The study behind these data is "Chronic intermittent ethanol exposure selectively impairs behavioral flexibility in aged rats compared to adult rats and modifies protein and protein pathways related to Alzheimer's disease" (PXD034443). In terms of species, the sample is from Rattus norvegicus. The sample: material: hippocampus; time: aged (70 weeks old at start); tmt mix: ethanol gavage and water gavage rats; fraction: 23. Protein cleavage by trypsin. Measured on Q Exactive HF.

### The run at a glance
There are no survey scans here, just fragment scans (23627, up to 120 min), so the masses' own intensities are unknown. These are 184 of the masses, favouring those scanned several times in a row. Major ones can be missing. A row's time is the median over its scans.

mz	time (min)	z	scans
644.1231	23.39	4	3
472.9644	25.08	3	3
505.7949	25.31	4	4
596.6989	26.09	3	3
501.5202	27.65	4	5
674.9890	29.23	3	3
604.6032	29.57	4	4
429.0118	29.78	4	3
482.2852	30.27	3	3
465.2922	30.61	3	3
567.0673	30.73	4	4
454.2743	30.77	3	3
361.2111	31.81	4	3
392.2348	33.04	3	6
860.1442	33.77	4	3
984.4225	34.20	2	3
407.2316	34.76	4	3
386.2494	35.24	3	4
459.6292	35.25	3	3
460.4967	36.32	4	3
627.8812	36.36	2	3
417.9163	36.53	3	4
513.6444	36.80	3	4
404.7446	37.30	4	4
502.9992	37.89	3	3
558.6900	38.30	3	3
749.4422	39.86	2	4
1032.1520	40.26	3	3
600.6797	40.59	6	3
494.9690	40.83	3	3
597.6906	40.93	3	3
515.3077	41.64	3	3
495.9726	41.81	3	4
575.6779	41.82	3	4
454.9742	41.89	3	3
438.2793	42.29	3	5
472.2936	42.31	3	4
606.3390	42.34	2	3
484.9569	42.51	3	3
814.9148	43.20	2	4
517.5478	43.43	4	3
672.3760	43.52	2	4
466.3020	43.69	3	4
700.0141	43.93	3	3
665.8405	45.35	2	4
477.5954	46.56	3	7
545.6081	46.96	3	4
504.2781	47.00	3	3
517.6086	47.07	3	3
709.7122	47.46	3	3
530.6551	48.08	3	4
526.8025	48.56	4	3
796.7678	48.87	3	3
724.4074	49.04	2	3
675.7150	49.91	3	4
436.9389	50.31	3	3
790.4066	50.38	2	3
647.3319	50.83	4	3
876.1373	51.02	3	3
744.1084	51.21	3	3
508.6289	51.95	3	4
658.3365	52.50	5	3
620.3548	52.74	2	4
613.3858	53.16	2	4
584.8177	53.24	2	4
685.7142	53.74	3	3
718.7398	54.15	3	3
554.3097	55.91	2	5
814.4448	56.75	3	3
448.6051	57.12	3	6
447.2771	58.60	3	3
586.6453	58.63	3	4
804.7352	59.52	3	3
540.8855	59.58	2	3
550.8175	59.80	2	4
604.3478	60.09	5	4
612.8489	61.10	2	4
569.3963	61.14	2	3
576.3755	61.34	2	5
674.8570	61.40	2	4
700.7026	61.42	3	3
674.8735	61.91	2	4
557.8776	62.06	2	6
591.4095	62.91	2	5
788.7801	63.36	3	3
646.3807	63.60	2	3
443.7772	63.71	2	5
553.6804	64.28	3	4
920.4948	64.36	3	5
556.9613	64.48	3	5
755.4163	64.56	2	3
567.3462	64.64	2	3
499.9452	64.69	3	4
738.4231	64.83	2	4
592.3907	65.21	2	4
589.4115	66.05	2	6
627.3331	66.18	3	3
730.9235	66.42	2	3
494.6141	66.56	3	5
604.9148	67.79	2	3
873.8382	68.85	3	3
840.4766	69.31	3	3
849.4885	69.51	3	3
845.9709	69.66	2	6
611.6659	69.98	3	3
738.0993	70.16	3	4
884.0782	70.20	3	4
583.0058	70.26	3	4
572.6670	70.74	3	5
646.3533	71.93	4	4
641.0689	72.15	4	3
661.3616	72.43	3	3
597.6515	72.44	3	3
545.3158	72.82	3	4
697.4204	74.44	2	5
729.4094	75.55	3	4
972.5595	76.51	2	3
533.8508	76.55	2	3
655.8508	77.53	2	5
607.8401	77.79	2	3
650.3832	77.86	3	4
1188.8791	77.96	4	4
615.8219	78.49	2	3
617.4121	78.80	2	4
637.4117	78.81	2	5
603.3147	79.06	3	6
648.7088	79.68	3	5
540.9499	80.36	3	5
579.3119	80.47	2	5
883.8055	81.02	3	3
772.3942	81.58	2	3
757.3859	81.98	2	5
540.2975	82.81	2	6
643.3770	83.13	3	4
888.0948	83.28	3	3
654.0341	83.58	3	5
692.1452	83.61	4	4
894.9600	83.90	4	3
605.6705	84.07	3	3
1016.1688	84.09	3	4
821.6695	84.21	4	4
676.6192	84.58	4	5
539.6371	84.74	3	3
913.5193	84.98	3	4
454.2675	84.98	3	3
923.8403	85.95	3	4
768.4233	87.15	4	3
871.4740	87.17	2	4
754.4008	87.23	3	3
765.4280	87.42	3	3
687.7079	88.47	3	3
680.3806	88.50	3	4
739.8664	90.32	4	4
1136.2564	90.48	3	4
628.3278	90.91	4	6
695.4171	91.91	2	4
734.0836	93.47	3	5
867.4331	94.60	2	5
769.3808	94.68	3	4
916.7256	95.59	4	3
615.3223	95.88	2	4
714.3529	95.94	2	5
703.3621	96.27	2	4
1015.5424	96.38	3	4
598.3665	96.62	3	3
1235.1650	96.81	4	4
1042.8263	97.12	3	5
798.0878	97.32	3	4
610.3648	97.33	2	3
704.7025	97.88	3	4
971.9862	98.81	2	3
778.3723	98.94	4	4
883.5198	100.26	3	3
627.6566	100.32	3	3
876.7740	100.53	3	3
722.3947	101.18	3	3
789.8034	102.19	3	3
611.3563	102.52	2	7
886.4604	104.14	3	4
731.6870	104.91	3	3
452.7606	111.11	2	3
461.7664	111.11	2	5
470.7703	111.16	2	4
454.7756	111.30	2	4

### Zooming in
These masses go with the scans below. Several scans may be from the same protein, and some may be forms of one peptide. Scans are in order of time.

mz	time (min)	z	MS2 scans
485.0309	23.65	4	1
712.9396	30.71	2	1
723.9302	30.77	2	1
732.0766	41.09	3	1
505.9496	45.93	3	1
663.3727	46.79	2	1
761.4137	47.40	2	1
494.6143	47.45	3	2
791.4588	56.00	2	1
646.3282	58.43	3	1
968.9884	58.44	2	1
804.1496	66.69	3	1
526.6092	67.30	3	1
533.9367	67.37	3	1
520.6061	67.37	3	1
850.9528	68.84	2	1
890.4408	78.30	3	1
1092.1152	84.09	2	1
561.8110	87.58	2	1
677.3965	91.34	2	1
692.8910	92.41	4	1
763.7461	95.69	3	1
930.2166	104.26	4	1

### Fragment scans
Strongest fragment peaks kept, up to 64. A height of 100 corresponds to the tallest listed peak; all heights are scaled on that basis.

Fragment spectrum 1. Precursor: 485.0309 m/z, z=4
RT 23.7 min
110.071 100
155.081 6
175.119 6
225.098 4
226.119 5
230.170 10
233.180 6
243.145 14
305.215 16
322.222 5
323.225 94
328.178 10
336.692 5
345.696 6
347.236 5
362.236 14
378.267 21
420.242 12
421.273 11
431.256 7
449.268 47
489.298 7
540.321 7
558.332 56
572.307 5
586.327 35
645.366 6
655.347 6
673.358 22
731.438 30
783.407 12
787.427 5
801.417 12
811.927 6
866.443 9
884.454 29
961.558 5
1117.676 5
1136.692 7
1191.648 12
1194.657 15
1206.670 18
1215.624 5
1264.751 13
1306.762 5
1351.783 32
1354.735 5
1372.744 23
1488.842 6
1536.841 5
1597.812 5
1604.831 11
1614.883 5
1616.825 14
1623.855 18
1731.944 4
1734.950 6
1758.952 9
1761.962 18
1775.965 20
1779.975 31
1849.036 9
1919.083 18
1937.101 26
Best match: none found

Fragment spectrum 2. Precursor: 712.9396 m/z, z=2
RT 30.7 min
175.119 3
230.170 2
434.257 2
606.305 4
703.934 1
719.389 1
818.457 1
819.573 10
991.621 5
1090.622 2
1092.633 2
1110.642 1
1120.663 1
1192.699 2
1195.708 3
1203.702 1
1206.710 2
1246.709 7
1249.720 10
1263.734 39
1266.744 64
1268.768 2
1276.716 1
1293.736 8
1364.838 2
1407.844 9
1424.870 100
Best match: [TMTpro]-EGDIVK[TMTpro]R, 90%
Explained peaks:
175.119 3 <y1>
230.170 2 <none>
434.257 2 <b1>
606.305 4 <b3>
703.934 1 <parent-H2O 2+>
719.389 1 <b4>
818.457 1 <b5>
819.573 10 <y4>
991.621 5 <y6>
1090.622 2 <none>
1092.633 2 <none>
1110.642 1 <none>
1120.663 1 <none>
1192.699 2 <none>
1195.708 3 <none>
1203.702 1 <none>
1206.710 2 <none>
1246.709 7 <none>
1249.720 10 <none>
1263.734 39 <none>
1266.744 64 <none>
1268.768 2 <none>
1276.716 1 <none>
1293.736 8 <none>
1364.838 2 <none>
1407.844 9 <none>
1424.870 100 <parent>

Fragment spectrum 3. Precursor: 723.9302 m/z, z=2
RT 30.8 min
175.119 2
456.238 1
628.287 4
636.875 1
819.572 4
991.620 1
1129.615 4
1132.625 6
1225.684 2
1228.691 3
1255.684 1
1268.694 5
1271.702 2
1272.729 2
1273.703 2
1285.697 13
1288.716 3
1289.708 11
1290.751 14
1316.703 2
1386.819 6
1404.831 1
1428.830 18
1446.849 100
Best match: [TMTpro]-EGDIVK[TMTpro]R + a sodium ion in place of a proton (+21.982 Da) (site open), 35%; something else, 65%
Explained peaks:
175.119 2 <y1>
456.238 1 <b1>
628.287 4 <b3>
636.875 1 <b6 2+>
819.572 4 <y4>
991.620 1 <y6>
1129.615 4 <none>
1132.625 6 <none>
1225.684 2 <none>
1228.691 3 <none>
1255.684 1 <none>
1268.694 5 <none>
1271.702 2 <none>
1272.729 2 <b6>
1273.703 2 <none>
1285.697 13 <none>
1288.716 3 <none>
1289.708 11 <none>
1290.751 14 <none>
1316.703 2 <none>
1386.819 6 <none>
1404.831 1 <none>
1428.830 18 <none>
1446.849 100 <parent>

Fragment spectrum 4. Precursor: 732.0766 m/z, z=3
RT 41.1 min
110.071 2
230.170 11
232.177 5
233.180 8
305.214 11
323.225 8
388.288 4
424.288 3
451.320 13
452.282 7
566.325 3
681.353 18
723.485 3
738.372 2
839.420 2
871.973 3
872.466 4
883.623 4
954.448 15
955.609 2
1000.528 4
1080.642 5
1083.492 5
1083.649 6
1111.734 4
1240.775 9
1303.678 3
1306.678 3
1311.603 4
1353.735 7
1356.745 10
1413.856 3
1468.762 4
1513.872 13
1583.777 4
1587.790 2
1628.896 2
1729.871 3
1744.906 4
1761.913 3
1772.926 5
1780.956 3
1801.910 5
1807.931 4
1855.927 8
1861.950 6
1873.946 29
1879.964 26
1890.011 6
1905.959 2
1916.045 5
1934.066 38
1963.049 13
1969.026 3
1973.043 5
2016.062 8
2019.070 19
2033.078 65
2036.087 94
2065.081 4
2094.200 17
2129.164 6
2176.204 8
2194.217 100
Best match: [TMTpro]-FNDGTDEK[Succinyl]K[TMTpro]K[TMTpro], 90%
Explained peaks:
110.071 2 <none>
230.170 11 <none>
232.177 5 <none>
233.180 8 <none>
305.214 11 <cleaved tag>
323.225 8 <none>
388.288 4 <none>
424.288 3 <a1>
451.320 13 <y1>
452.282 7 <b1>
566.325 3 <b2>
681.353 18 <b3>
723.485 3 <none>
738.372 2 <b4>
839.420 2 <b5>
871.973 3 <y9 2+>
872.466 4 <none>
883.623 4 <y2>
954.448 15 <b6>
955.609 2 <none>
1000.528 4 <none>
1080.642 5 <none>
1083.492 5 <b7>
1083.649 6 <none>
1111.734 4 <y3>
1240.775 9 <y4>
1303.678 3 <none>
1306.678 3 <none>
1311.603 4 <b8>
1353.735 7 <none>
1356.745 10 <none>
1413.856 3 <none>
1468.762 4 <none>
1513.872 13 <y7>
1583.777 4 <none>
1587.790 2 <none>
1628.896 2 <y8>
1729.871 3 <none>
1744.906 4 <none>
1761.913 3 <none>
1772.926 5 <none>
1780.956 3 <none>
1801.910 5 <none>
1807.931 4 <none>
1855.927 8 <none>
1861.950 6 <none>
1873.946 29 <none>
1879.964 26 <none>
1890.011 6 <none>
1905.959 2 <none>
1916.045 5 <none>
1934.066 38 <none>
1963.049 13 <none>
1969.026 3 <none>
1973.043 5 <none>
2016.062 8 <none>
2019.070 19 <none>
2033.078 65 <none>
2036.087 94 <none>
2065.081 4 <none>
2094.200 17 <none>
2129.164 6 <none>
2176.204 8 <none>
2194.217 100 <parent>

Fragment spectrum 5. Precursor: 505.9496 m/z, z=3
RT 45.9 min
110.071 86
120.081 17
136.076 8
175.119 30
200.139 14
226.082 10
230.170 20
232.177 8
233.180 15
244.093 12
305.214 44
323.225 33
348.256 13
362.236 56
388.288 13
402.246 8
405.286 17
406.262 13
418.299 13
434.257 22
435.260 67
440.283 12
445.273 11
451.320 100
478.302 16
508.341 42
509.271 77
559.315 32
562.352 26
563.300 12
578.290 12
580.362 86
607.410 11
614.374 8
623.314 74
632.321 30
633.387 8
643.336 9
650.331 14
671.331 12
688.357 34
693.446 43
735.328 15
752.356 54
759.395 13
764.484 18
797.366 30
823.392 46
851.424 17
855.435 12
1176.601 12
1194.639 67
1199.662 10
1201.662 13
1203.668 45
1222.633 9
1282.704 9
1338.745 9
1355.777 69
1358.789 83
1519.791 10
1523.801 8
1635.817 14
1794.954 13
Best match: [TMTpro]-GM[Oxidation]NEALEK[TMTpro], 99%
Explained peaks:
110.071 86 <none>
120.081 17 <none>
136.076 8 <none>
175.119 30 <none>
200.139 14 <none>
226.082 10 <none>
230.170 20 <none>
232.177 8 <none>
233.180 15 <none>
244.093 12 <none>
305.214 44 <cleaved tag>
323.225 33 <none>
348.256 13 <none>
362.236 56 <b1>
388.288 13 <none>
402.246 8 <none>
405.286 17 <none>
406.262 13 <none>
418.299 13 <none>
434.257 22 <none>
435.260 67 <none>
440.283 12 <none>
445.273 11 <b2-CH4SO>
451.320 100 <y1>
478.302 16 <none>
508.341 42 <none>
509.271 77 <b2>
559.315 32 <b3-CH4SO>
562.352 26 <y2-H2O>
563.300 12 <none>
578.290 12 <none>
580.362 86 <y2>
607.410 11 <none>
614.374 8 <none>
623.314 74 <b3>
632.321 30 <none>
633.387 8 <none>
643.336 9 <none>
650.331 14 <none>
671.331 12 <none>
688.357 34 <b4-CH4SO>
693.446 43 <y3>
735.328 15 <b4-NH3>
752.356 54 <b4>
759.395 13 <b5-CH4SO>
764.484 18 <y4>
797.366 30 <none>
823.392 46 <b5>
851.424 17 <none>
855.435 12 <none>
1176.601 12 <none>
1194.639 67 <none>
1199.662 10 <none>
1201.662 13 <none>
1203.668 45 <none>
1222.633 9 <none>
1282.704 9 <none>
1338.745 9 <none>
1355.777 69 <none>
1358.789 83 <none>
1519.791 10 <none>
1523.801 8 <none>
1635.817 14 <none>
1794.954 13 <none>

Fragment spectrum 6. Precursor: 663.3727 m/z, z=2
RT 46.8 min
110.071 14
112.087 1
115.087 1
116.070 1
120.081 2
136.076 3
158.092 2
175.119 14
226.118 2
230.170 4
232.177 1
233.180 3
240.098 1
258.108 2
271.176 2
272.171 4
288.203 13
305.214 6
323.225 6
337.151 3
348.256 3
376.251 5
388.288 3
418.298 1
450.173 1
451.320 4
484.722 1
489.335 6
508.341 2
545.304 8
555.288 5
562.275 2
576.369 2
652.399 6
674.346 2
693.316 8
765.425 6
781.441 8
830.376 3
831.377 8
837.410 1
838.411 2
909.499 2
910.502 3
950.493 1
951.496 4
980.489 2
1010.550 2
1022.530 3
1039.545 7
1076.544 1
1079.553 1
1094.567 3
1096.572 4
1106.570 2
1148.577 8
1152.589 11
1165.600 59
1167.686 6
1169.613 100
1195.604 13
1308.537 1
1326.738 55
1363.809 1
Best match: [TMTpro]-ALYEQEIR, 99%
Explained peaks:
110.071 14 <none>
112.087 1 <imm. R-NH3>
115.087 1 <none>
116.070 1 <none>
120.081 2 <none>
136.076 3 <imm. Y>
158.092 2 <y1-NH3>
175.119 14 <y1>
226.118 2 <none>
230.170 4 <none>
232.177 1 <none>
233.180 3 <none>
240.098 1 <none>
258.108 2 <none>
271.176 2 <y2-NH3>
272.171 4 <none>
288.203 13 <y2>
305.214 6 <cleaved tag>
323.225 6 <none>
337.151 3 <none>
348.256 3 <a1>
376.251 5 <b1>
388.288 3 <none>
418.298 1 <none>
450.173 1 <none>
451.320 4 <none>
484.722 1 <none>
489.335 6 <b2>
508.341 2 <none>
545.304 8 <y4>
555.288 5 <none>
562.275 2 <none>
576.369 2 <none>
652.399 6 <b3>
674.346 2 <y5>
693.316 8 <none>
765.425 6 <none>
781.441 8 <b4>
830.376 3 <none>
831.377 8 <none>
837.410 1 <y6>
838.411 2 <none>
909.499 2 <b5>
910.502 3 <none>
950.493 1 <y7>
951.496 4 <none>
980.489 2 <none>
1010.550 2 <none>
1022.530 3 <none>
1039.545 7 <none>
1076.544 1 <none>
1079.553 1 <none>
1094.567 3 <none>
1096.572 4 <none>
1106.570 2 <none>
1148.577 8 <none>
1152.589 11 <none>
1165.600 59 <none>
1167.686 6 <none>
1169.613 100 <none>
1195.604 13 <none>
1308.537 1 <none>
1326.738 55 <none>
1363.809 1 <none>

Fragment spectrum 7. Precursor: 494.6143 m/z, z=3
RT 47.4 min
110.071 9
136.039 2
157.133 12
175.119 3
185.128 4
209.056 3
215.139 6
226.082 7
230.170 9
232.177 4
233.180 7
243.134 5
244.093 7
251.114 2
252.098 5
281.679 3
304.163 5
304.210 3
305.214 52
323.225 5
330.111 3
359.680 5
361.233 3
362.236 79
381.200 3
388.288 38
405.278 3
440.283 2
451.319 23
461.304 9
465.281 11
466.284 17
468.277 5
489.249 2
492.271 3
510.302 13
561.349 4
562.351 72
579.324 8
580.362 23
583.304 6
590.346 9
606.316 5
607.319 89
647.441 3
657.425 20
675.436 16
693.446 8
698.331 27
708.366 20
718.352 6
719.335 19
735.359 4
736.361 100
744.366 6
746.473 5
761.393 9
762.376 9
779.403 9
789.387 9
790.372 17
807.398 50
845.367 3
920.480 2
Best match: [TMTpro]-GMNEALE[Dehydrated]K[TMTpro], 90%
Explained peaks:
110.071 9 <none>
136.039 2 <none>
157.133 12 <int. AL-CO>
175.119 3 <none>
185.128 4 <int. AL>
209.056 3 <none>
215.139 6 <none>
226.082 7 <int. NE-H2O>
230.170 9 <none>
232.177 4 <none>
233.180 7 <none>
243.134 5 <none>
244.093 7 <int. NE>
251.114 2 <none>
252.098 5 <none>
281.679 3 <y2 2+>
304.163 5 <none>
304.210 3 <none>
305.214 52 <cleaved tag>
323.225 5 <none>
330.111 3 <none>
359.680 5 <none>
361.233 3 <none>
362.236 79 <b1>
381.200 3 <none>
388.288 38 <none>
405.278 3 <none>
440.283 2 <none>
451.319 23 <y1>
461.304 9 <none>
465.281 11 <a2>
466.284 17 <none>
468.277 5 <none>
489.249 2 <none>
492.271 3 <none>
510.302 13 <none>
561.349 4 <none>
562.351 72 <y2>
579.324 8 <a3>
580.362 23 <none>
583.304 6 <none>
590.346 9 <none>
606.316 5 <none>
607.319 89 <b3>
647.441 3 <none>
657.425 20 <y3-H2O>
675.436 16 <y3>
693.446 8 <none>
698.331 27 <none>
708.366 20 <a4>
718.352 6 <b4-H2O>
719.335 19 <b4-NH3>
735.359 4 <none>
736.361 100 <b4>
744.366 6 <none>
746.473 5 <y4>
761.393 9 <none>
762.376 9 <none>
779.403 9 <a5>
789.387 9 <b5-H2O>
790.372 17 <b5-NH3>
807.398 50 <b5>
845.367 3 <none>
920.480 2 <b6>

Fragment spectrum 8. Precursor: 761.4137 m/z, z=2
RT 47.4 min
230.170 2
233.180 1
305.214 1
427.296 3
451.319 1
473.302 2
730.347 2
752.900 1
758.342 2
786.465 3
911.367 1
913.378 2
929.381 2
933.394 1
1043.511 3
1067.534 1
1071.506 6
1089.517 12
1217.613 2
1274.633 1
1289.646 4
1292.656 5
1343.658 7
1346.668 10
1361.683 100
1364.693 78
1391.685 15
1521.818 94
Best match: [TMTpro]-GMNEALEK[TMTpro], carrying a sodium ion in place of a proton (+21.982 Da) at an undetermined site, 30%; something else, 70%
Explained peaks:
230.170 2 <none>
233.180 1 <none>
305.214 1 <cleaved tag>
427.296 3 <none>
451.319 1 <y1>
473.302 2 <none>
730.347 2 <none>
752.900 1 <parent-NH3 2+>
758.342 2 <none>
786.465 3 <y4>
911.367 1 <none>
913.378 2 <none>
929.381 2 <none>
933.394 1 <none>
1043.511 3 <a7>
1067.534 1 <none>
1071.506 6 <b7>
1089.517 12 <none>
1217.613 2 <none>
1274.633 1 <none>
1289.646 4 <none>
1292.656 5 <none>
1343.658 7 <none>
1346.668 10 <none>
1361.683 100 <none>
1364.693 78 <none>
1391.685 15 <none>
1521.818 94 <parent>

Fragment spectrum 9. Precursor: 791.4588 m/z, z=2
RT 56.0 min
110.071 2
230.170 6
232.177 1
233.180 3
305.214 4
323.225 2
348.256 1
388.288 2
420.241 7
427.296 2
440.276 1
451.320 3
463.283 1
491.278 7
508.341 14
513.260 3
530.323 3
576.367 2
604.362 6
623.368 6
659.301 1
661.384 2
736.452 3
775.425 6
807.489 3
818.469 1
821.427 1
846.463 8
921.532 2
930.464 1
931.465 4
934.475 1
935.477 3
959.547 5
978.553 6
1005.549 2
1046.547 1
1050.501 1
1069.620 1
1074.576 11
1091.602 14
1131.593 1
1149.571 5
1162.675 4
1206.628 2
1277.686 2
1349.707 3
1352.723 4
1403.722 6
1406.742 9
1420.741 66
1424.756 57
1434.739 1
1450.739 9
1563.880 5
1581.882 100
Best match: [TMTpro]-DALGNAIDGK[TMTpro], 99%
Explained peaks:
110.071 2 <none>
230.170 6 <none>
232.177 1 <none>
233.180 3 <none>
305.214 4 <cleaved tag>
323.225 2 <none>
348.256 1 <none>
388.288 2 <none>
420.241 7 <b1>
427.296 2 <none>
440.276 1 <none>
451.320 3 <y1>
463.283 1 <a2>
491.278 7 <b2>
508.341 14 <y2>
513.260 3 <none>
530.323 3 <none>
576.367 2 <a3>
604.362 6 <b3>
623.368 6 <y3>
659.301 1 <none>
661.384 2 <b4>
736.452 3 <y4>
775.425 6 <b5>
807.489 3 <y5>
818.469 1 <a6>
821.427 1 <none>
846.463 8 <b6>
921.532 2 <y6>
930.464 1 <none>
931.465 4 <none>
934.475 1 <none>
935.477 3 <none>
959.547 5 <b7>
978.553 6 <y7>
1005.549 2 <none>
1046.547 1 <none>
1050.501 1 <none>
1069.620 1 <none>
1074.576 11 <b8>
1091.602 14 <none>
1131.593 1 <b9>
1149.571 5 <none>
1162.675 4 <y9>
1206.628 2 <none>
1277.686 2 <none>
1349.707 3 <none>
1352.723 4 <none>
1403.722 6 <none>
1406.742 9 <none>
1420.741 66 <none>
1424.756 57 <none>
1434.739 1 <none>
1450.739 9 <none>
1563.880 5 <none>
1581.882 100 <none>

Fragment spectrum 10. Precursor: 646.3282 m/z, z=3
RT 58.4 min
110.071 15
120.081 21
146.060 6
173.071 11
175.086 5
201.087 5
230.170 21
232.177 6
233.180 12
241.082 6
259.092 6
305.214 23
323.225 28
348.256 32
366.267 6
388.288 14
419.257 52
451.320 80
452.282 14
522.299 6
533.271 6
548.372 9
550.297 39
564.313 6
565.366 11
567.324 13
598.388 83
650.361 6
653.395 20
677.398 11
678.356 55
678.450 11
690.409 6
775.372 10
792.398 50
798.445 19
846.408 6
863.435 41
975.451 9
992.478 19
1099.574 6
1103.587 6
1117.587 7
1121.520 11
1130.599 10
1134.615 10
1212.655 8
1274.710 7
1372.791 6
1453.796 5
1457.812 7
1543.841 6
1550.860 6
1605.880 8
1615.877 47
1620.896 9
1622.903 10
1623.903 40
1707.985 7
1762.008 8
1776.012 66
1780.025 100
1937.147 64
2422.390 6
Best match: [TMTpro]-NMQNAEEW[Dioxidation]FK[TMTpro], 90%
Explained peaks:
110.071 15 <none>
120.081 21 <imm. F>
146.060 6 <none>
173.071 11 <none>
175.086 5 <none>
201.087 5 <none>
230.170 21 <none>
232.177 6 <none>
233.180 12 <none>
241.082 6 <none>
259.092 6 <none>
305.214 23 <cleaved tag>
323.225 28 <none>
348.256 32 <none>
366.267 6 <none>
388.288 14 <none>
419.257 52 <b1>
451.320 80 <y1>
452.282 14 <none>
522.299 6 <a2>
533.271 6 <b2-NH3>
548.372 9 <none>
550.297 39 <b2>
564.313 6 <none>
565.366 11 <none>
567.324 13 <none>
598.388 83 <y2>
650.361 6 <a3>
653.395 20 <none>
677.398 11 <none>
678.356 55 <b3>
678.450 11 <none>
690.409 6 <none>
775.372 10 <b4-NH3>
792.398 50 <b4>
798.445 19 <y3-H2O>
846.408 6 <b5-NH3>
863.435 41 <b5>
975.451 9 <b6-NH3>
992.478 19 <b6>
1099.574 6 <none>
1103.587 6 <none>
1117.587 7 <none>
1121.520 11 <b7>
1130.599 10 <none>
1134.615 10 <none>
1212.655 8 <none>
1274.710 7 <none>
1372.791 6 <none>
1453.796 5 <none>
1457.812 7 <none>
1543.841 6 <none>
1550.860 6 <none>
1605.880 8 <none>
1615.877 47 <none>
1620.896 9 <none>
1622.903 10 <none>
1623.903 40 <none>
1707.985 7 <none>
1762.008 8 <none>
1776.012 66 <none>
1780.025 100 <none>
1937.147 64 <none>
2422.390 6 <none>

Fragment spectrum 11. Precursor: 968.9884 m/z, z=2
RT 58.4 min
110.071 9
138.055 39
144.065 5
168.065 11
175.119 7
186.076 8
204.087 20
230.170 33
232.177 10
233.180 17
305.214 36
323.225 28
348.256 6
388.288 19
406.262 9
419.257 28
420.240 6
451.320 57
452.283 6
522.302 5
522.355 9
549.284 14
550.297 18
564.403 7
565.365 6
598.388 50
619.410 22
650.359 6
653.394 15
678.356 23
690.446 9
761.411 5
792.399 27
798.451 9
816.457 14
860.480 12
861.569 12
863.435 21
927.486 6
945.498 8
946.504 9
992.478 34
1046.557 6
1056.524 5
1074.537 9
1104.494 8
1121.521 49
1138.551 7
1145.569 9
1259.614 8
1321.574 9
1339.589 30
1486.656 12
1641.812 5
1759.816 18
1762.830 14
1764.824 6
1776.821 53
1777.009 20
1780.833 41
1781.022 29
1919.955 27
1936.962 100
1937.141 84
The same neutral mass as scan 10, in a different charge state and at about the same time. Recurring here: that scan's b2, b3, b4, b5, b6, b7, y1 and y2.
Best match: [TMTpro]-NMQNAEEW[Dioxidation]FK[TMTpro], 90%
Explained peaks:
110.071 9 <none>
138.055 39 <none>
144.065 5 <none>
168.065 11 <none>
175.119 7 <none>
186.076 8 <none>
204.087 20 <none>
230.170 33 <none>
232.177 10 <none>
233.180 17 <none>
305.214 36 <cleaved tag>
323.225 28 <none>
348.256 6 <none>
388.288 19 <none>
406.262 9 <none>
419.257 28 <b1>
420.240 6 <none>
451.320 57 <y1>
452.283 6 <none>
522.302 5 <a2>
522.355 9 <none>
549.284 14 <none>
550.297 18 <b2>
564.403 7 <none>
565.365 6 <none>
598.388 50 <y2>
619.410 22 <none>
650.359 6 <a3>
653.394 15 <none>
678.356 23 <b3>
690.446 9 <none>
761.411 5 <none>
792.399 27 <b4>
798.451 9 <y3-H2O>
816.457 14 <y3>
860.480 12 <none>
861.569 12 <none>
863.435 21 <b5>
927.486 6 <y4-H2O>
945.498 8 <y4>
946.504 9 <none>
992.478 34 <b6>
1046.557 6 <none>
1056.524 5 <y5-H2O>
1074.537 9 <y5>
1104.494 8 <b7-NH3>
1121.521 49 <b7>
1138.551 7 <none>
1145.569 9 <y6>
1259.614 8 <y7>
1321.574 9 <b8-H2O>
1339.589 30 <b8>
1486.656 12 <b9>
1641.812 5 <none>
1759.816 18 <none>
1762.830 14 <none>
1764.824 6 <none>
1776.821 53 <none>
1777.009 20 <none>
1780.833 41 <none>
1781.022 29 <none>
1919.955 27 <none>
1936.962 100 <parent>
1937.141 84 <none>

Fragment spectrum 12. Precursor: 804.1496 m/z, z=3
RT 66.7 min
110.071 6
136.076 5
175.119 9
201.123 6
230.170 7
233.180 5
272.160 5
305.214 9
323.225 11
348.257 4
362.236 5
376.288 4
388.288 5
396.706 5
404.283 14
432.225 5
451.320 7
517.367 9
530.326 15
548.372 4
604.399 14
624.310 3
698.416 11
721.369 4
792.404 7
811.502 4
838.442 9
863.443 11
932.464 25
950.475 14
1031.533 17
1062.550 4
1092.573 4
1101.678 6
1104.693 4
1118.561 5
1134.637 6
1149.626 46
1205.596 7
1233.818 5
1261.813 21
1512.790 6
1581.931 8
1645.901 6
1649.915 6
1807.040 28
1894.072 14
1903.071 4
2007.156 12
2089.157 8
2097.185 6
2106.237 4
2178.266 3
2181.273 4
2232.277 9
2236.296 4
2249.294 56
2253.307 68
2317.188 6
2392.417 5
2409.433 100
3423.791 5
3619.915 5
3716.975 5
Best match: [TMTpro]-VLSPQK[TMTpro]PTITLSAYQR, 99%
Explained peaks:
110.071 6 <none>
136.076 5 <imm. Y>
175.119 9 <y1>
201.123 6 <none>
230.170 7 <none>
233.180 5 <none>
272.160 5 <int. LSA>
305.214 9 <cleaved tag>
323.225 11 <none>
348.257 4 <none>
362.236 5 <none>
376.288 4 <a1>
388.288 5 <none>
396.706 5 <none>
404.283 14 <b1>
432.225 5 <none>
451.320 7 <none>
517.367 9 <b2>
530.326 15 <none>
548.372 4 <none>
604.399 14 <b3>
624.310 3 <y5>
698.416 11 <none>
721.369 4 <none>
792.404 7 <none>
811.502 4 <b5-H2O>
838.442 9 <y7>
863.443 11 <none>
932.464 25 <none>
950.475 14 <none>
1031.533 17 <none>
1062.550 4 <none>
1092.573 4 <none>
1101.678 6 <none>
1104.693 4 <none>
1118.561 5 <none>
1134.637 6 <none>
1149.626 46 <y10>
1205.596 7 <none>
1233.818 5 <a6>
1261.813 21 <b6>
1512.790 6 <none>
1581.931 8 <y11>
1645.901 6 <none>
1649.915 6 <none>
1807.040 28 <y13>
1894.072 14 <y14>
1903.071 4 <none>
2007.156 12 <y15>
2089.157 8 <none>
2097.185 6 <none>
2106.237 4 <none>
2178.266 3 <none>
2181.273 4 <none>
2232.277 9 <none>
2236.296 4 <none>
2249.294 56 <none>
2253.307 68 <none>
2317.188 6 <none>
2392.417 5 <none>
2409.433 100 <none>
3423.791 5 <none>
3619.915 5 <none>
3716.975 5 <none>

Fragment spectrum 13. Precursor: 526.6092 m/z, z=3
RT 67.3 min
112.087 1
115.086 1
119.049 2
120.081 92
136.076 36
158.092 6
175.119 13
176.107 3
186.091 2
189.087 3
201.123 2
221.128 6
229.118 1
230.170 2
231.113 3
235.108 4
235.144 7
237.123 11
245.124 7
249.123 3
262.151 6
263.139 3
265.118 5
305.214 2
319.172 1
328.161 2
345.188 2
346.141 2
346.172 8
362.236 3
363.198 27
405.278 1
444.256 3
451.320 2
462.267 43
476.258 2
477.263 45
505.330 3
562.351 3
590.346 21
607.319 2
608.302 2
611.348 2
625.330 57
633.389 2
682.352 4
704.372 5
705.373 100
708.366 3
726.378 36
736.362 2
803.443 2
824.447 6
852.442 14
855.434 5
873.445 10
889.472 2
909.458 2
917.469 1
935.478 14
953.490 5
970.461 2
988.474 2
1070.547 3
Best match: [TMTpro]-GDLDFTYVTSR, 99%
Explained peaks:
112.087 1 <imm. R-NH3>
115.086 1 <none>
119.049 2 <none>
120.081 92 <imm. F>
136.076 36 <imm. Y>
158.092 6 <y1-NH3>
175.119 13 <y1>
176.107 3 <none>
186.091 2 <none>
189.087 3 <int. TS>
201.123 2 <int. VT>
221.128 6 <int. FT-CO>
229.118 1 <int. DL>
230.170 2 <none>
231.113 3 <int. FT-H2O>
235.108 4 <none>
235.144 7 <int. YV-CO>
237.123 11 <int. TY-CO>
245.124 7 <y2-NH3>
249.123 3 <int. FT>
262.151 6 <y2>
263.139 3 <int. YV>
265.118 5 <int. TY>
305.214 2 <cleaved tag>
319.172 1 <none>
328.161 2 <none>
345.188 2 <y3-H2O>
346.141 2 <none>
346.172 8 <y3-NH3>
362.236 3 <b1>
363.198 27 <y3>
405.278 1 <none>
444.256 3 <y4-H2O>
451.320 2 <none>
462.267 43 <y4>
476.258 2 <none>
477.263 45 <b2>
505.330 3 <none>
562.351 3 <a3>
590.346 21 <b3>
607.319 2 <y5-H2O>
608.302 2 <y5-NH3>
611.348 2 <none>
625.330 57 <y5>
633.389 2 <none>
682.352 4 <none>
704.372 5 <none>
705.373 100 <b4>
708.366 3 <y6-H2O>
726.378 36 <y6>
736.362 2 <none>
803.443 2 <none>
824.447 6 <a5>
852.442 14 <b5>
855.434 5 <y7-H2O>
873.445 10 <y7>
889.472 2 <none>
909.458 2 <none>
917.469 1 <none>
935.478 14 <b6-H2O>
953.490 5 <b6>
970.461 2 <y8-H2O>
988.474 2 <y8>
1070.547 3 <none>

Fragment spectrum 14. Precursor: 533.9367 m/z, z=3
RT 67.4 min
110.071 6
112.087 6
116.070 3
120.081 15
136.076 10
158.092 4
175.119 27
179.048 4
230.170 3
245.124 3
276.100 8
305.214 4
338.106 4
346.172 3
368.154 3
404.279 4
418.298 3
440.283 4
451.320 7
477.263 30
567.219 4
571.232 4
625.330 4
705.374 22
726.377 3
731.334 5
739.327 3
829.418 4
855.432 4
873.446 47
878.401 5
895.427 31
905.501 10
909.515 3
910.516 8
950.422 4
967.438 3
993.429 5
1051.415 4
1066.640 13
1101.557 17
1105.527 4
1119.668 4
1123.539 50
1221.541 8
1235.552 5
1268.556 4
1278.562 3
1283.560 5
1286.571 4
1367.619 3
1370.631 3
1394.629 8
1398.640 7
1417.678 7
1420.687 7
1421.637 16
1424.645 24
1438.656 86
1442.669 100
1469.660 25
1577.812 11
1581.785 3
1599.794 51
Compared with scan 13, the neutral mass is about 21.98 Da heavier. Shared peaks include scan 13's b2, y1, y5, y6 and y7.
Best match: [TMTpro]-GDLDFTYVTSR with a sodium ion in place of a proton (+21.982 Da); the site is not settled, 90%
Explained peaks:
110.071 6 <none>
112.087 6 <imm. R-NH3>
116.070 3 <none>
120.081 15 <imm. F>
136.076 10 <imm. Y>
158.092 4 <y1-NH3>
175.119 27 <y1>
179.048 4 <none>
230.170 3 <none>
245.124 3 <y2-NH3>
276.100 8 <none>
305.214 4 <cleaved tag>
338.106 4 <none>
346.172 3 <y3-NH3>
368.154 3 <none>
404.279 4 <none>
418.298 3 <none>
440.283 4 <none>
451.320 7 <none>
477.263 30 <b2>
567.219 4 <none>
571.232 4 <none>
625.330 4 <y5>
705.374 22 <none>
726.377 3 <y6>
731.334 5 <none>
739.327 3 <none>
829.418 4 <none>
855.432 4 <y7-H2O>
873.446 47 <y7>
878.401 5 <none>
895.427 31 <none>
905.501 10 <none>
909.515 3 <none>
910.516 8 <none>
950.422 4 <none>
967.438 3 <none>
993.429 5 <y8-NH3>
1051.415 4 <none>
1066.640 13 <none>
1101.557 17 <none>
1105.527 4 <y9-H2O>
1119.668 4 <none>
1123.539 50 <y9>
1221.541 8 <y10-NH3>
1235.552 5 <none>
1268.556 4 <none>
1278.562 3 <none>
1283.560 5 <none>
1286.571 4 <none>
1367.619 3 <none>
1370.631 3 <none>
1394.629 8 <none>
1398.640 7 <none>
1417.678 7 <none>
1420.687 7 <none>
1421.637 16 <none>
1424.645 24 <none>
1438.656 86 <none>
1442.669 100 <none>
1469.660 25 <none>
1577.812 11 <none>
1581.785 3 <none>
1599.794 51 <parent>

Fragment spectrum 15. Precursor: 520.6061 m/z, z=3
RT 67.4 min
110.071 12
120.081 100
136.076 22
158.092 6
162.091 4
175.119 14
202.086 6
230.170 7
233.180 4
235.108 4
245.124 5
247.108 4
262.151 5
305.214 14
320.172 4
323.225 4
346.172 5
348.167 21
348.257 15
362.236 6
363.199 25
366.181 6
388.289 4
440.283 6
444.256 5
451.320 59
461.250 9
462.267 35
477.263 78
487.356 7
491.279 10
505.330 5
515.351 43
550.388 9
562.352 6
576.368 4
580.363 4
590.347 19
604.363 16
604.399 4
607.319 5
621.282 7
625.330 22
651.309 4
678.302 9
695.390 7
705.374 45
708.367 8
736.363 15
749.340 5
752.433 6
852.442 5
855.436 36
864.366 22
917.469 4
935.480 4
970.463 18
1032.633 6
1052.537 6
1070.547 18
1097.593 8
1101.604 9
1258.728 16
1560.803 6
Compared with scan 13, this peptide measures about 18.01 Da lighter. Shared peaks include that scan's b3, b4, b5, y1, y2, y3, y4 and y5. Moved by the same mass: scan 13's b6 to 935.480, y6 to 708.367, y7 to 855.436, y8 to 970.463.
Best match: [TMTpro]-GDLDFT[Dehydrated]YVTSR, 90%
Explained peaks:
110.071 12 <none>
120.081 100 <imm. F>
136.076 22 <imm. Y>
158.092 6 <y1-NH3>
162.091 4 <none>
175.119 14 <y1>
202.086 6 <none>
230.170 7 <none>
233.180 4 <none>
235.108 4 <none>
245.124 5 <y2-NH3>
247.108 4 <int. T[Dehydrated]Y>
262.151 5 <y2>
305.214 14 <cleaved tag>
320.172 4 <none>
323.225 4 <none>
346.172 5 <y3-NH3>
348.167 21 <none>
348.257 15 <none>
362.236 6 <b1>
363.199 25 <y3>
366.181 6 <none>
388.289 4 <none>
440.283 6 <none>
444.256 5 <y4-H2O>
451.320 59 <none>
461.250 9 <none>
462.267 35 <y4>
477.263 78 <b2>
487.356 7 <none>
491.279 10 <none>
505.330 5 <none>
515.351 43 <none>
550.388 9 <none>
562.352 6 <a3>
576.368 4 <none>
580.363 4 <none>
590.347 19 <b3>
604.363 16 <none>
604.399 4 <none>
607.319 5 <y5-H2O>
621.282 7 <none>
625.330 22 <y5>
651.309 4 <none>
678.302 9 <none>
695.390 7 <none>
705.374 45 <b4>
708.367 8 <y6>
736.363 15 <none>
749.340 5 <none>
752.433 6 <none>
852.442 5 <b5>
855.436 36 <y7>
864.366 22 <none>
917.469 4 <b6-H2O>
935.480 4 <b6>
970.463 18 <y8>
1032.633 6 <none>
1052.537 6 <none>
1070.547 18 <none>
1097.593 8 <none>
1101.604 9 <none>
1258.728 16 <none>
1560.803 6 <none>

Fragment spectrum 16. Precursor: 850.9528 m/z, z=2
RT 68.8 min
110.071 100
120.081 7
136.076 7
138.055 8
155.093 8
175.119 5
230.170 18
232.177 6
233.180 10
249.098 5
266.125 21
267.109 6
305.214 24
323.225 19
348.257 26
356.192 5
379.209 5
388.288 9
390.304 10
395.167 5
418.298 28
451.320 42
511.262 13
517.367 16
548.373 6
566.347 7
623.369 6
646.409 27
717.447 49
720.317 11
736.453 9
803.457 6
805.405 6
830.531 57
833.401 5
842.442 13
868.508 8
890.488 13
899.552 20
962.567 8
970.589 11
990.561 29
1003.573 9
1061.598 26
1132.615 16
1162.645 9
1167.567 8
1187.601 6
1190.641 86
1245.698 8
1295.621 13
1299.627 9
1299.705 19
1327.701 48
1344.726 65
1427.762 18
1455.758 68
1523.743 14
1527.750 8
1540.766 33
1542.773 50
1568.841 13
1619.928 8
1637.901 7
Best match: [TMTpro]-LVEALC[Carbamidomethyl]AEHQIN, 99%
Explained peaks:
110.071 100 <imm. H>
120.081 7 <none>
136.076 7 <none>
138.055 8 <none>
155.093 8 <none>
175.119 5 <none>
230.170 18 <none>
232.177 6 <none>
233.180 10 <none>
249.098 5 <int. EH-H2O>
266.125 21 <int. HQ>
267.109 6 <int. EH>
305.214 24 <cleaved tag>
323.225 19 <none>
348.257 26 <none>
356.192 5 <y3-H2O>
379.209 5 <int. HQI>
388.288 9 <none>
390.304 10 <a1>
395.167 5 <int. EHQ>
418.298 28 <b1>
451.320 42 <none>
511.262 13 <y4>
517.367 16 <b2>
548.373 6 <none>
566.347 7 <none>
623.369 6 <none>
646.409 27 <b3>
717.447 49 <b4>
720.317 11 <none>
736.453 9 <none>
803.457 6 <none>
805.405 6 <none>
830.531 57 <b5>
833.401 5 <none>
842.442 13 <parent-NH3 2+>
868.508 8 <none>
890.488 13 <none>
899.552 20 <none>
962.567 8 <a6>
970.589 11 <none>
990.561 29 <b6>
1003.573 9 <none>
1061.598 26 <b7>
1132.615 16 <none>
1162.645 9 <a8>
1167.567 8 <none>
1187.601 6 <none>
1190.641 86 <b8>
1245.698 8 <none>
1295.621 13 <none>
1299.627 9 <none>
1299.705 19 <a9>
1327.701 48 <b9>
1344.726 65 <none>
1427.762 18 <a10>
1455.758 68 <b10>
1523.743 14 <none>
1527.750 8 <none>
1540.766 33 <none>
1542.773 50 <none>
1568.841 13 <b11>
1619.928 8 <none>
1637.901 7 <none>

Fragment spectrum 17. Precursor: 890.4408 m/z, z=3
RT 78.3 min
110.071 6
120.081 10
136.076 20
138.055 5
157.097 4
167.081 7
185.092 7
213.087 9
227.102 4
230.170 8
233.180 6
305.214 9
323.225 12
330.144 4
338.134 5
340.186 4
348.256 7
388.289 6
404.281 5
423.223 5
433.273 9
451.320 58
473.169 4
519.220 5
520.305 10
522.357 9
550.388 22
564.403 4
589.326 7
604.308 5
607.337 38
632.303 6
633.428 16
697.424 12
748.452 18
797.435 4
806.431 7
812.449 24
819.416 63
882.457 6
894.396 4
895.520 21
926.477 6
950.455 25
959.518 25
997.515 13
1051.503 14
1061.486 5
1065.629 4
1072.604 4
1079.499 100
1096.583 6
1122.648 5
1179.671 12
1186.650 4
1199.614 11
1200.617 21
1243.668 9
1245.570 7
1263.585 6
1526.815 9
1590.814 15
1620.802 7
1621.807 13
Best match: [TMTpro]-GASSPDMEPSYGGGLFDM[Oxidation]VK[TMTpro], 99%
Explained peaks:
110.071 6 <none>
120.081 10 <imm. F>
136.076 20 <imm. Y>
138.055 5 <none>
157.097 4 <int. SP-CO>
167.081 7 <int. SP-H2O>
185.092 7 <int. SP>
213.087 9 <int. PD>
227.102 4 <int. EP>
230.170 8 <none>
233.180 6 <none>
305.214 9 <cleaved tag>
323.225 12 <none>
330.144 4 <none>
338.134 5 <none>
340.186 4 <none>
348.256 7 <none>
388.289 6 <none>
404.281 5 <none>
423.223 5 <none>
433.273 9 <b2>
451.320 58 <y1>
473.169 4 <int. PDME>
519.220 5 <int. PSYGGG>
520.305 10 <b3>
522.357 9 <none>
550.388 22 <y2>
564.403 4 <none>
589.326 7 <b4-H2O>
604.308 5 <none>
607.337 38 <b4>
632.303 6 <none>
633.428 16 <y3-CH4SO>
697.424 12 <y3>
748.452 18 <y4-CH4SO>
797.435 4 <none>
806.431 7 <none>
812.449 24 <y4>
819.416 63 <b6>
882.457 6 <none>
894.396 4 <none>
895.520 21 <y5-CH4SO>
926.477 6 <none>
950.455 25 <b7>
959.518 25 <y5>
997.515 13 <none>
1051.503 14 <a8>
1061.486 5 <b8-H2O>
1065.629 4 <y7-CH4SO>
1072.604 4 <y6>
1079.499 100 <b8>
1096.583 6 <none>
1122.648 5 <y8-CH4SO>
1179.671 12 <y9-CH4SO>
1186.650 4 <y8>
1199.614 11 <none>
1200.617 21 <none>
1243.668 9 <y9>
1245.570 7 <b10-H2O>
1263.585 6 <b10>
1526.815 9 <y12-CH4SO>
1590.814 15 <y12>
1620.802 7 <none>
1621.807 13 <none>

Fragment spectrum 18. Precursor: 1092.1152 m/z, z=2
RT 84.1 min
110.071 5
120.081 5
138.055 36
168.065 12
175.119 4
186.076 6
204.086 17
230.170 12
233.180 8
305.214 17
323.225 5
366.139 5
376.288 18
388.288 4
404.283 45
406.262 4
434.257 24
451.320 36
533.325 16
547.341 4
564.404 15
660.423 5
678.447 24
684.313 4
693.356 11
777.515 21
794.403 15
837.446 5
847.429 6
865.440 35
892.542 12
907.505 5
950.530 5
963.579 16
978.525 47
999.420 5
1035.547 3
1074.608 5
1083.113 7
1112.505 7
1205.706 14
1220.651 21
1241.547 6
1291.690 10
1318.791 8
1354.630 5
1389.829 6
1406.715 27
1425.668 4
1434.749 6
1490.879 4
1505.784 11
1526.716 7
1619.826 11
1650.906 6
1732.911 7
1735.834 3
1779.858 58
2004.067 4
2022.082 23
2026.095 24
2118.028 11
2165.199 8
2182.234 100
Best match: [TMTpro]-EVC[Carbamidomethyl]TALLEADVNIK[TMTpro], 99%
Explained peaks:
110.071 5 <none>
120.081 5 <none>
138.055 36 <none>
168.065 12 <none>
175.119 4 <none>
186.076 6 <none>
204.086 17 <none>
230.170 12 <none>
233.180 8 <none>
305.214 17 <cleaved tag>
323.225 5 <none>
366.139 5 <none>
376.288 18 <none>
388.288 4 <none>
404.283 45 <none>
406.262 4 <a1>
434.257 24 <b1>
451.320 36 <y1>
533.325 16 <b2>
547.341 4 <none>
564.404 15 <y2>
660.423 5 <none>
678.447 24 <y3>
684.313 4 <none>
693.356 11 <b3>
777.515 21 <y4>
794.403 15 <b4>
837.446 5 <a5>
847.429 6 <b5-H2O>
865.440 35 <b5>
892.542 12 <y5>
907.505 5 <none>
950.530 5 <a6>
963.579 16 <y6>
978.525 47 <b6>
999.420 5 <none>
1035.547 3 <none>
1074.608 5 <y7-H2O>
1083.113 7 <parent-H2O 2+>
1112.505 7 <none>
1205.706 14 <y8>
1220.651 21 <b8>
1241.547 6 <none>
1291.690 10 <b9>
1318.791 8 <y9>
1354.630 5 <none>
1389.829 6 <y10>
1406.715 27 <b10>
1425.668 4 <none>
1434.749 6 <none>
1490.879 4 <y11>
1505.784 11 <b11>
1526.716 7 <none>
1619.826 11 <b12>
1650.906 6 <y12>
1732.911 7 <b13>
1735.834 3 <none>
1779.858 58 <none>
2004.067 4 <none>
2022.082 23 <none>
2026.095 24 <none>
2118.028 11 <none>
2165.199 8 <none>
2182.234 100 <none>

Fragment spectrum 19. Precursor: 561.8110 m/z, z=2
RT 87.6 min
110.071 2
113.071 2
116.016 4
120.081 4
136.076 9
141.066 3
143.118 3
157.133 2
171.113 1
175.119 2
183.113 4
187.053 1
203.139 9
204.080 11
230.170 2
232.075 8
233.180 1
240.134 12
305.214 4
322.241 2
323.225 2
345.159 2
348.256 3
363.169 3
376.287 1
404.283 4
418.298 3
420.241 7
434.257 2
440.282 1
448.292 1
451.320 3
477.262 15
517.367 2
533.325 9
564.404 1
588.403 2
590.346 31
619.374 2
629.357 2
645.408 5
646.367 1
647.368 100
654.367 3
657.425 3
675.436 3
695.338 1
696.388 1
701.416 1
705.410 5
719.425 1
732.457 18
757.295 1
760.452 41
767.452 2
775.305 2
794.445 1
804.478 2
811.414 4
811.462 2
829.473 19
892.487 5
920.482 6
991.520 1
Best match: [TMTpro]-DGLGLC[Carbamidomethyl]AL, 99%
Explained peaks:
110.071 2 <none>
113.071 2 <none>
116.016 4 <none>
120.081 4 <none>
136.076 9 <none>
141.066 3 <none>
143.118 3 <int. GL-CO>
157.133 2 <none>
171.113 1 <int. GL>
175.119 2 <none>
183.113 4 <none>
187.053 1 <none>
203.139 9 <y2>
204.080 11 <int. C[Carbamidomethyl]A-CO>
230.170 2 <none>
232.075 8 <int. C[Carbamidomethyl]A>
233.180 1 <none>
240.134 12 <none>
305.214 4 <cleaved tag>
322.241 2 <none>
323.225 2 <none>
345.159 2 <y3-H2O>
348.256 3 <none>
363.169 3 <y3>
376.287 1 <none>
404.283 4 <none>
418.298 3 <none>
420.241 7 <b1>
434.257 2 <none>
440.282 1 <none>
448.292 1 <none>
451.320 3 <none>
477.262 15 <b2>
517.367 2 <none>
533.325 9 <none>
564.404 1 <none>
588.403 2 <none>
590.346 31 <b3>
619.374 2 <a4>
629.357 2 <b4-H2O>
645.408 5 <none>
646.367 1 <none>
647.368 100 <b4>
654.367 3 <none>
657.425 3 <none>
675.436 3 <none>
695.338 1 <none>
696.388 1 <none>
701.416 1 <none>
705.410 5 <none>
719.425 1 <none>
732.457 18 <a5>
757.295 1 <none>
760.452 41 <b5>
767.452 2 <none>
775.305 2 <none>
794.445 1 <none>
804.478 2 <none>
811.414 4 <none>
811.462 2 <none>
829.473 19 <none>
892.487 5 <a6>
920.482 6 <b6>
991.520 1 <b7>

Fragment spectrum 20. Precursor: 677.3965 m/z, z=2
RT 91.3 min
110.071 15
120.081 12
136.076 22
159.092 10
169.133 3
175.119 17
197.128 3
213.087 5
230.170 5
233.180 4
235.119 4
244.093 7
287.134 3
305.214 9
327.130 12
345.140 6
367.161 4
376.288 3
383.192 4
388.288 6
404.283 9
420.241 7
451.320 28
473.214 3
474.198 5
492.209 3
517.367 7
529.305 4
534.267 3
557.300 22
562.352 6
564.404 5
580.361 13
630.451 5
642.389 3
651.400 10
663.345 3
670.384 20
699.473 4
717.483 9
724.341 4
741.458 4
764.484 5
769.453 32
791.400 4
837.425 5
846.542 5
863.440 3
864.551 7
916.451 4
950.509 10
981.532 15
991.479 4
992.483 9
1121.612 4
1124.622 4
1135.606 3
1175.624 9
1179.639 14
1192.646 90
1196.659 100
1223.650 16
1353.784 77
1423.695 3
Best match: [TMTpro]-VLLSFWER, 90%
Explained peaks:
110.071 15 <none>
120.081 12 <imm. F>
136.076 22 <none>
159.092 10 <imm. W>
169.133 3 <none>
175.119 17 <y1>
197.128 3 <none>
213.087 5 <none>
230.170 5 <none>
233.180 4 <none>
235.119 4 <none>
244.093 7 <none>
287.134 3 <y2-NH3>
305.214 9 <cleaved tag>
327.130 12 <none>
345.140 6 <none>
367.161 4 <none>
376.288 3 <a1>
383.192 4 <none>
388.288 6 <none>
404.283 9 <b1>
420.241 7 <none>
451.320 28 <none>
473.214 3 <y3-NH3>
474.198 5 <none>
492.209 3 <none>
517.367 7 <b2>
529.305 4 <none>
534.267 3 <none>
557.300 22 <none>
562.352 6 <none>
564.404 5 <none>
580.361 13 <none>
630.451 5 <b3>
642.389 3 <none>
651.400 10 <none>
663.345 3 <none>
670.384 20 <none>
699.473 4 <b4-H2O>
717.483 9 <b4>
724.341 4 <y5>
741.458 4 <none>
764.484 5 <none>
769.453 32 <none>
791.400 4 <none>
837.425 5 <y6>
846.542 5 <b5-H2O>
863.440 3 <none>
864.551 7 <b5>
916.451 4 <none>
950.509 10 <y7>
981.532 15 <none>
991.479 4 <none>
992.483 9 <none>
1121.612 4 <none>
1124.622 4 <none>
1135.606 3 <none>
1175.624 9 <none>
1179.639 14 <none>
1192.646 90 <none>
1196.659 100 <none>
1223.650 16 <none>
1353.784 77 <parent>
1423.695 3 <none>

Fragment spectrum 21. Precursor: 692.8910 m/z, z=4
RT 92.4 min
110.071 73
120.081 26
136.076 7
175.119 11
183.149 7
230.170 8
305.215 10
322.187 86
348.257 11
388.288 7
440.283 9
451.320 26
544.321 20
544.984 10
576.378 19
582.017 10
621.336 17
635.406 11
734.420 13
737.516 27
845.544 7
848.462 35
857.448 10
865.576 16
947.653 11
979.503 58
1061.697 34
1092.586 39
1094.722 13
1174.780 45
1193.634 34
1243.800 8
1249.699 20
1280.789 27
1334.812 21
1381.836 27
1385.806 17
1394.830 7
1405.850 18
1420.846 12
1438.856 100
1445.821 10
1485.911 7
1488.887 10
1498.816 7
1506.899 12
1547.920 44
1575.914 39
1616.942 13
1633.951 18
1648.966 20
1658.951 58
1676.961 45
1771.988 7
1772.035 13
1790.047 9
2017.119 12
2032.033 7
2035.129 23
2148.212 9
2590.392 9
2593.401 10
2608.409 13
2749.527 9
Best match: [TMTpro]-K[TMTpro]PLFGETGHTIMNLLADFR, 99%
Explained peaks:
110.071 73 <imm. H>
120.081 26 <imm. F>
136.076 7 <none>
175.119 11 <y1>
183.149 7 <none>
230.170 8 <none>
305.215 10 <cleaved tag>
322.187 86 <y2>
348.257 11 <none>
388.288 7 <none>
440.283 9 <none>
451.320 26 <none>
544.321 20 <none>
544.984 10 <none>
576.378 19 <b5 2+>
582.017 10 <none>
621.336 17 <y5>
635.406 11 <none>
734.420 13 <y6>
737.516 27 <b1>
845.544 7 <none>
848.462 35 <y7>
857.448 10 <none>
865.576 16 <none>
947.653 11 <b3>
979.503 58 <y8>
1061.697 34 <none>
1092.586 39 <y9>
1094.722 13 <b4>
1174.780 45 <none>
1193.634 34 <y10>
1243.800 8 <none>
1249.699 20 <none>
1280.789 27 <b6>
1334.812 21 <none>
1381.836 27 <b7>
1385.806 17 <none>
1394.830 7 <none>
1405.850 18 <none>
1420.846 12 <b8-H2O>
1438.856 100 <b8>
1445.821 10 <none>
1485.911 7 <none>
1488.887 10 <none>
1498.816 7 <none>
1506.899 12 <none>
1547.920 44 <a9>
1575.914 39 <b9>
1616.942 13 <none>
1633.951 18 <none>
1648.966 20 <a10>
1658.951 58 <b10-H2O>
1676.961 45 <b10>
1771.988 7 <none>
1772.035 13 <b11-H2O>
1790.047 9 <b11>
2017.119 12 <b13-H2O>
2032.033 7 <y18>
2035.129 23 <b13>
2148.212 9 <b14>
2590.392 9 <none>
2593.401 10 <none>
2608.409 13 <none>
2749.527 9 <none>

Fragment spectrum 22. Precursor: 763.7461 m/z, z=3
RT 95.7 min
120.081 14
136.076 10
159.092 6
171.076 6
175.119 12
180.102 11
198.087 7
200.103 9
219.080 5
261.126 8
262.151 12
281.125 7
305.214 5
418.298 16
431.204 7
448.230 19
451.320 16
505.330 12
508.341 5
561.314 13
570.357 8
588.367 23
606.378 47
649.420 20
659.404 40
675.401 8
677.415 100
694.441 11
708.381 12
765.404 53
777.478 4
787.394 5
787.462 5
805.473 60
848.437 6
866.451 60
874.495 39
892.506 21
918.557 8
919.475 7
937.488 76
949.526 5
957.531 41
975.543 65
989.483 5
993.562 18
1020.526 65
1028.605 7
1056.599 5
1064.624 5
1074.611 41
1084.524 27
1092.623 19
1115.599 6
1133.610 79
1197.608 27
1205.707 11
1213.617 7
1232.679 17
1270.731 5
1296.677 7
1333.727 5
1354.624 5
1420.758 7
Best match: [TMTpro]-LSTAQSTVLM[Oxidation]ATGFIWSR, 99%
Explained peaks:
120.081 14 <imm. F>
136.076 10 <none>
159.092 6 <imm. W>
171.076 6 <none>
175.119 12 <y1>
180.102 11 <none>
198.087 7 <none>
200.103 9 <int. AQ>
219.080 5 <int. M[Oxidation]A>
261.126 8 <int. LM[Oxidation]>
262.151 12 <y2>
281.125 7 <none>
305.214 5 <cleaved tag>
418.298 16 <b1>
431.204 7 <y3-NH3>
448.230 19 <y3>
451.320 16 <none>
505.330 12 <b2>
508.341 5 <none>
561.314 13 <y4>
570.357 8 <none>
588.367 23 <b3-H2O>
606.378 47 <b3>
649.420 20 <a4>
659.404 40 <b4-H2O>
675.401 8 <none>
677.415 100 <b4>
694.441 11 <none>
708.381 12 <y5>
765.404 53 <y6>
777.478 4 <a5>
787.394 5 <none>
787.462 5 <b5-H2O>
805.473 60 <b5>
848.437 6 <y7-H2O>
866.451 60 <y7>
874.495 39 <b6-H2O>
892.506 21 <b6>
918.557 8 <none>
919.475 7 <y8-H2O>
937.488 76 <y8>
949.526 5 <none>
957.531 41 <none>
975.543 65 <b7-H2O>
989.483 5 <none>
993.562 18 <b7>
1020.526 65 <y9-CH4SO>
1028.605 7 <none>
1056.599 5 <none>
1064.624 5 <a8>
1074.611 41 <b8-H2O>
1084.524 27 <y9>
1092.623 19 <b8>
1115.599 6 <none>
1133.610 79 <y10-CH4SO>
1197.608 27 <y10>
1205.707 11 <b9>
1213.617 7 <none>
1232.679 17 <y11-CH4SO>
1270.731 5 <none>
1296.677 7 <y11>
1333.727 5 <y12-CH4SO>
1354.624 5 <none>
1420.758 7 <y13-CH4SO>

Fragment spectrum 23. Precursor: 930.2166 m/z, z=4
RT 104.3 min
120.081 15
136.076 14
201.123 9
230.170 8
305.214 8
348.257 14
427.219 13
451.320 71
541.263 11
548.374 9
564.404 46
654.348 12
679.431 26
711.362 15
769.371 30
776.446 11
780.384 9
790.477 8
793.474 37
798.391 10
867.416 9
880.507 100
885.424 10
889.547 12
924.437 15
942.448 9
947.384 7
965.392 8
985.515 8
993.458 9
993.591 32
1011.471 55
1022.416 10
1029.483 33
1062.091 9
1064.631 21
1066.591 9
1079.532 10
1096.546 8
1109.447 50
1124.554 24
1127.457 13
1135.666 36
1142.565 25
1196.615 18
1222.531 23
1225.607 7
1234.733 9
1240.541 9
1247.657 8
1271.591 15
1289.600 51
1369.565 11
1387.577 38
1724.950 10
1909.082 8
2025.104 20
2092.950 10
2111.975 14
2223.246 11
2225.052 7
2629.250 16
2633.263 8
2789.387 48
Best match: [TMTpro]-S[Phospho]YSSSSGSLM[Oxidation]PSLENLDLSQVAAISNDLK[TMTpro], 40%; [TMTpro]-SYS[Phospho]SSSGSLM[Oxidation]PSLENLDLSQVAAISNDLK[TMTpro], 30%; [TMTpro]-SYSS[Phospho]SSGSLM[Oxidation]PSLENLDLSQVAAISNDLK[TMTpro], 20%; [TMTpro]-SYSSS[Phospho]SGSLM[Oxidation]PSLENLDLSQVAAISNDLK[TMTpro], 5%
Explained peaks under the best match:
120.081 15 <none>
136.076 14 <imm. Y>
201.123 9 <int. SL>
230.170 8 <none>
305.214 8 <cleaved tag>
348.257 14 <none>
427.219 13 <int. PSLE>
451.320 71 <y1>
541.263 11 <int. PSLEN>
548.374 9 <none>
564.404 46 <y2>
654.348 12 <int. PSLENL>
679.431 26 <y3>
711.362 15 <b4-H3PO4>
769.371 30 <none>
776.446 11 <y4-NH3>
780.384 9 <none>
790.477 8 <none>
793.474 37 <y4>
798.391 10 <b5-H3PO4>
867.416 9 <none>
880.507 100 <y5>
885.424 10 <b6-H3PO4>
889.547 12 <none>
924.437 15 <none>
942.448 9 <b7-H3PO4>
947.384 7 <none>
965.392 8 <b6-H2O>
985.515 8 <none>
993.458 9 <none>
993.591 32 <y6>
1011.471 55 <none>
1022.416 10 <b7-H2O>
1029.483 33 <b8-H3PO4>
1062.091 9 <none>
1064.631 21 <y7>
1066.591 9 <none>
1079.532 10 <none>
1096.546 8 <none>
1109.447 50 <b8-H2O>
1124.554 24 <none>
1127.457 13 <b8>
1135.666 36 <y8>
1142.565 25 <b9-H3PO4>
1196.615 18 <none>
1222.531 23 <b9-H2O>
1225.607 7 <none>
1234.733 9 <y9>
1240.541 9 <b9>
1247.657 8 <none>
1271.591 15 <none>
1289.600 51 <b10-H3PO4>
1369.565 11 <b10-H2O>
1387.577 38 <b10>
1724.950 10 <none>
1909.082 8 <none>
2025.104 20 <none>
2092.950 10 <none>
2111.975 14 <none>
2223.246 11 <none>
2225.052 7 <none>
2629.250 16 <none>
2633.263 8 <none>
2789.387 48 <none>

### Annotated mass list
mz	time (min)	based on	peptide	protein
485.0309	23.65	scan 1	unlabelled	-
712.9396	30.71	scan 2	[TMTpro]-EGDIVK[TMTpro]R	Atp5f1a
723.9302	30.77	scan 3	[TMTpro]-EGDIVK[TMTpro]R, carrying a sodium ion in place of a proton (+21.982 Da) at an undetermined site (only a guess)	Atp5f1a, if the peptide is right
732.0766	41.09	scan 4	[TMTpro]-FNDGTDEK[Succinyl]K[TMTpro]K[TMTpro]	Atp5f1a
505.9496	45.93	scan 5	[TMTpro]-GM[Oxidation]NEALEK[TMTpro]	Nefl
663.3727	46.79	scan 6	[TMTpro]-ALYEQEIR	Nefl
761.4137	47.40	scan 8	[TMTpro]-GMNEALEK[TMTpro] plus a sodium ion in place of a proton (+21.982 Da), site not determined (only a guess)	Nefl, if the peptide is right
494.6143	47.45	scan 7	[TMTpro]-GMNEALE[Dehydrated]K[TMTpro]	Nefl
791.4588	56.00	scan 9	[TMTpro]-DALGNAIDGK[TMTpro]	Atp5f1a
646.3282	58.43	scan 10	[TMTpro]-NMQNAEEW[Dioxidation]FK[TMTpro]	Nefl
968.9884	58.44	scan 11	[TMTpro]-NMQNAEEW[Dioxidation]FK[TMTpro]	Nefl
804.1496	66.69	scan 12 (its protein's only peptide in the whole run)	[TMTpro]-VLSPQK[TMTpro]PTITLSAYQR	Nup88 (rests on one peptide)
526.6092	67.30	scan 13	[TMTpro]-GDLDFTYVTSR	Dnajc6
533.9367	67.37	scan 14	[TMTpro]-GDLDFTYVTSR, carrying a sodium ion in place of a proton (+21.982 Da) at an undetermined site	Dnajc6
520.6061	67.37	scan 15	[TMTpro]-GDLDFT[Dehydrated]YVTSR	Dnajc6
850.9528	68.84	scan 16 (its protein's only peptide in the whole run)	[TMTpro]-LVEALC[Carbamidomethyl]AEHQIN	Rps12l4 (rests on one peptide)
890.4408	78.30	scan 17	[TMTpro]-GASSPDMEPSYGGGLFDM[Oxidation]VK[TMTpro]	Dnajc6
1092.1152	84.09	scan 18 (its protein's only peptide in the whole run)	[TMTpro]-EVC[Carbamidomethyl]TALLEADVNIK[TMTpro]	Srp54 (rests on one peptide)
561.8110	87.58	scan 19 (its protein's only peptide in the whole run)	[TMTpro]-DGLGLC[Carbamidomethyl]AL	Actn2 (rests on one peptide)
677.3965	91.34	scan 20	[TMTpro]-VLLSFWER	Ltn1
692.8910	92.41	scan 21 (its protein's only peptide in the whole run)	[TMTpro]-K[TMTpro]PLFGETGHTIMNLLADFR	Zfyve9 (rests on one peptide)
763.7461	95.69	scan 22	[TMTpro]-LSTAQSTVLM[Oxidation]ATGFIWSR	Mpc2
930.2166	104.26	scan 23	[TMTpro]-S[Phospho]YSSSSGSLM[Oxidation]PSLENLDLSQVAAISNDLK[TMTpro] (site uncertain)	Nefl

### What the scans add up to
- Scans 2, 4 and 9: 3 peptides of ATP synthase F(1) complex subunit alpha, mitochondrial (Atp5f1a, P15999). These scans cover residues 127-133, 152-161 and 232-241 of its 553 residues. Scan 3 may belong here too.
- Scans 5, 6, 7, 10, 11 and 23: 4 peptides of Neurofilament light polypeptide (Nefl, P19527). These scans cover residues 56-84, 137-144, 273-282 and 325-332 of its 542 residues. Scan 8 may belong here too.
- Scans 13, 14, 15 and 17: 2 peptides of Auxilin (Dnajc6, A0A8I6AMT9). These scans cover residues 63-82 and 117-127 of its 968 residues.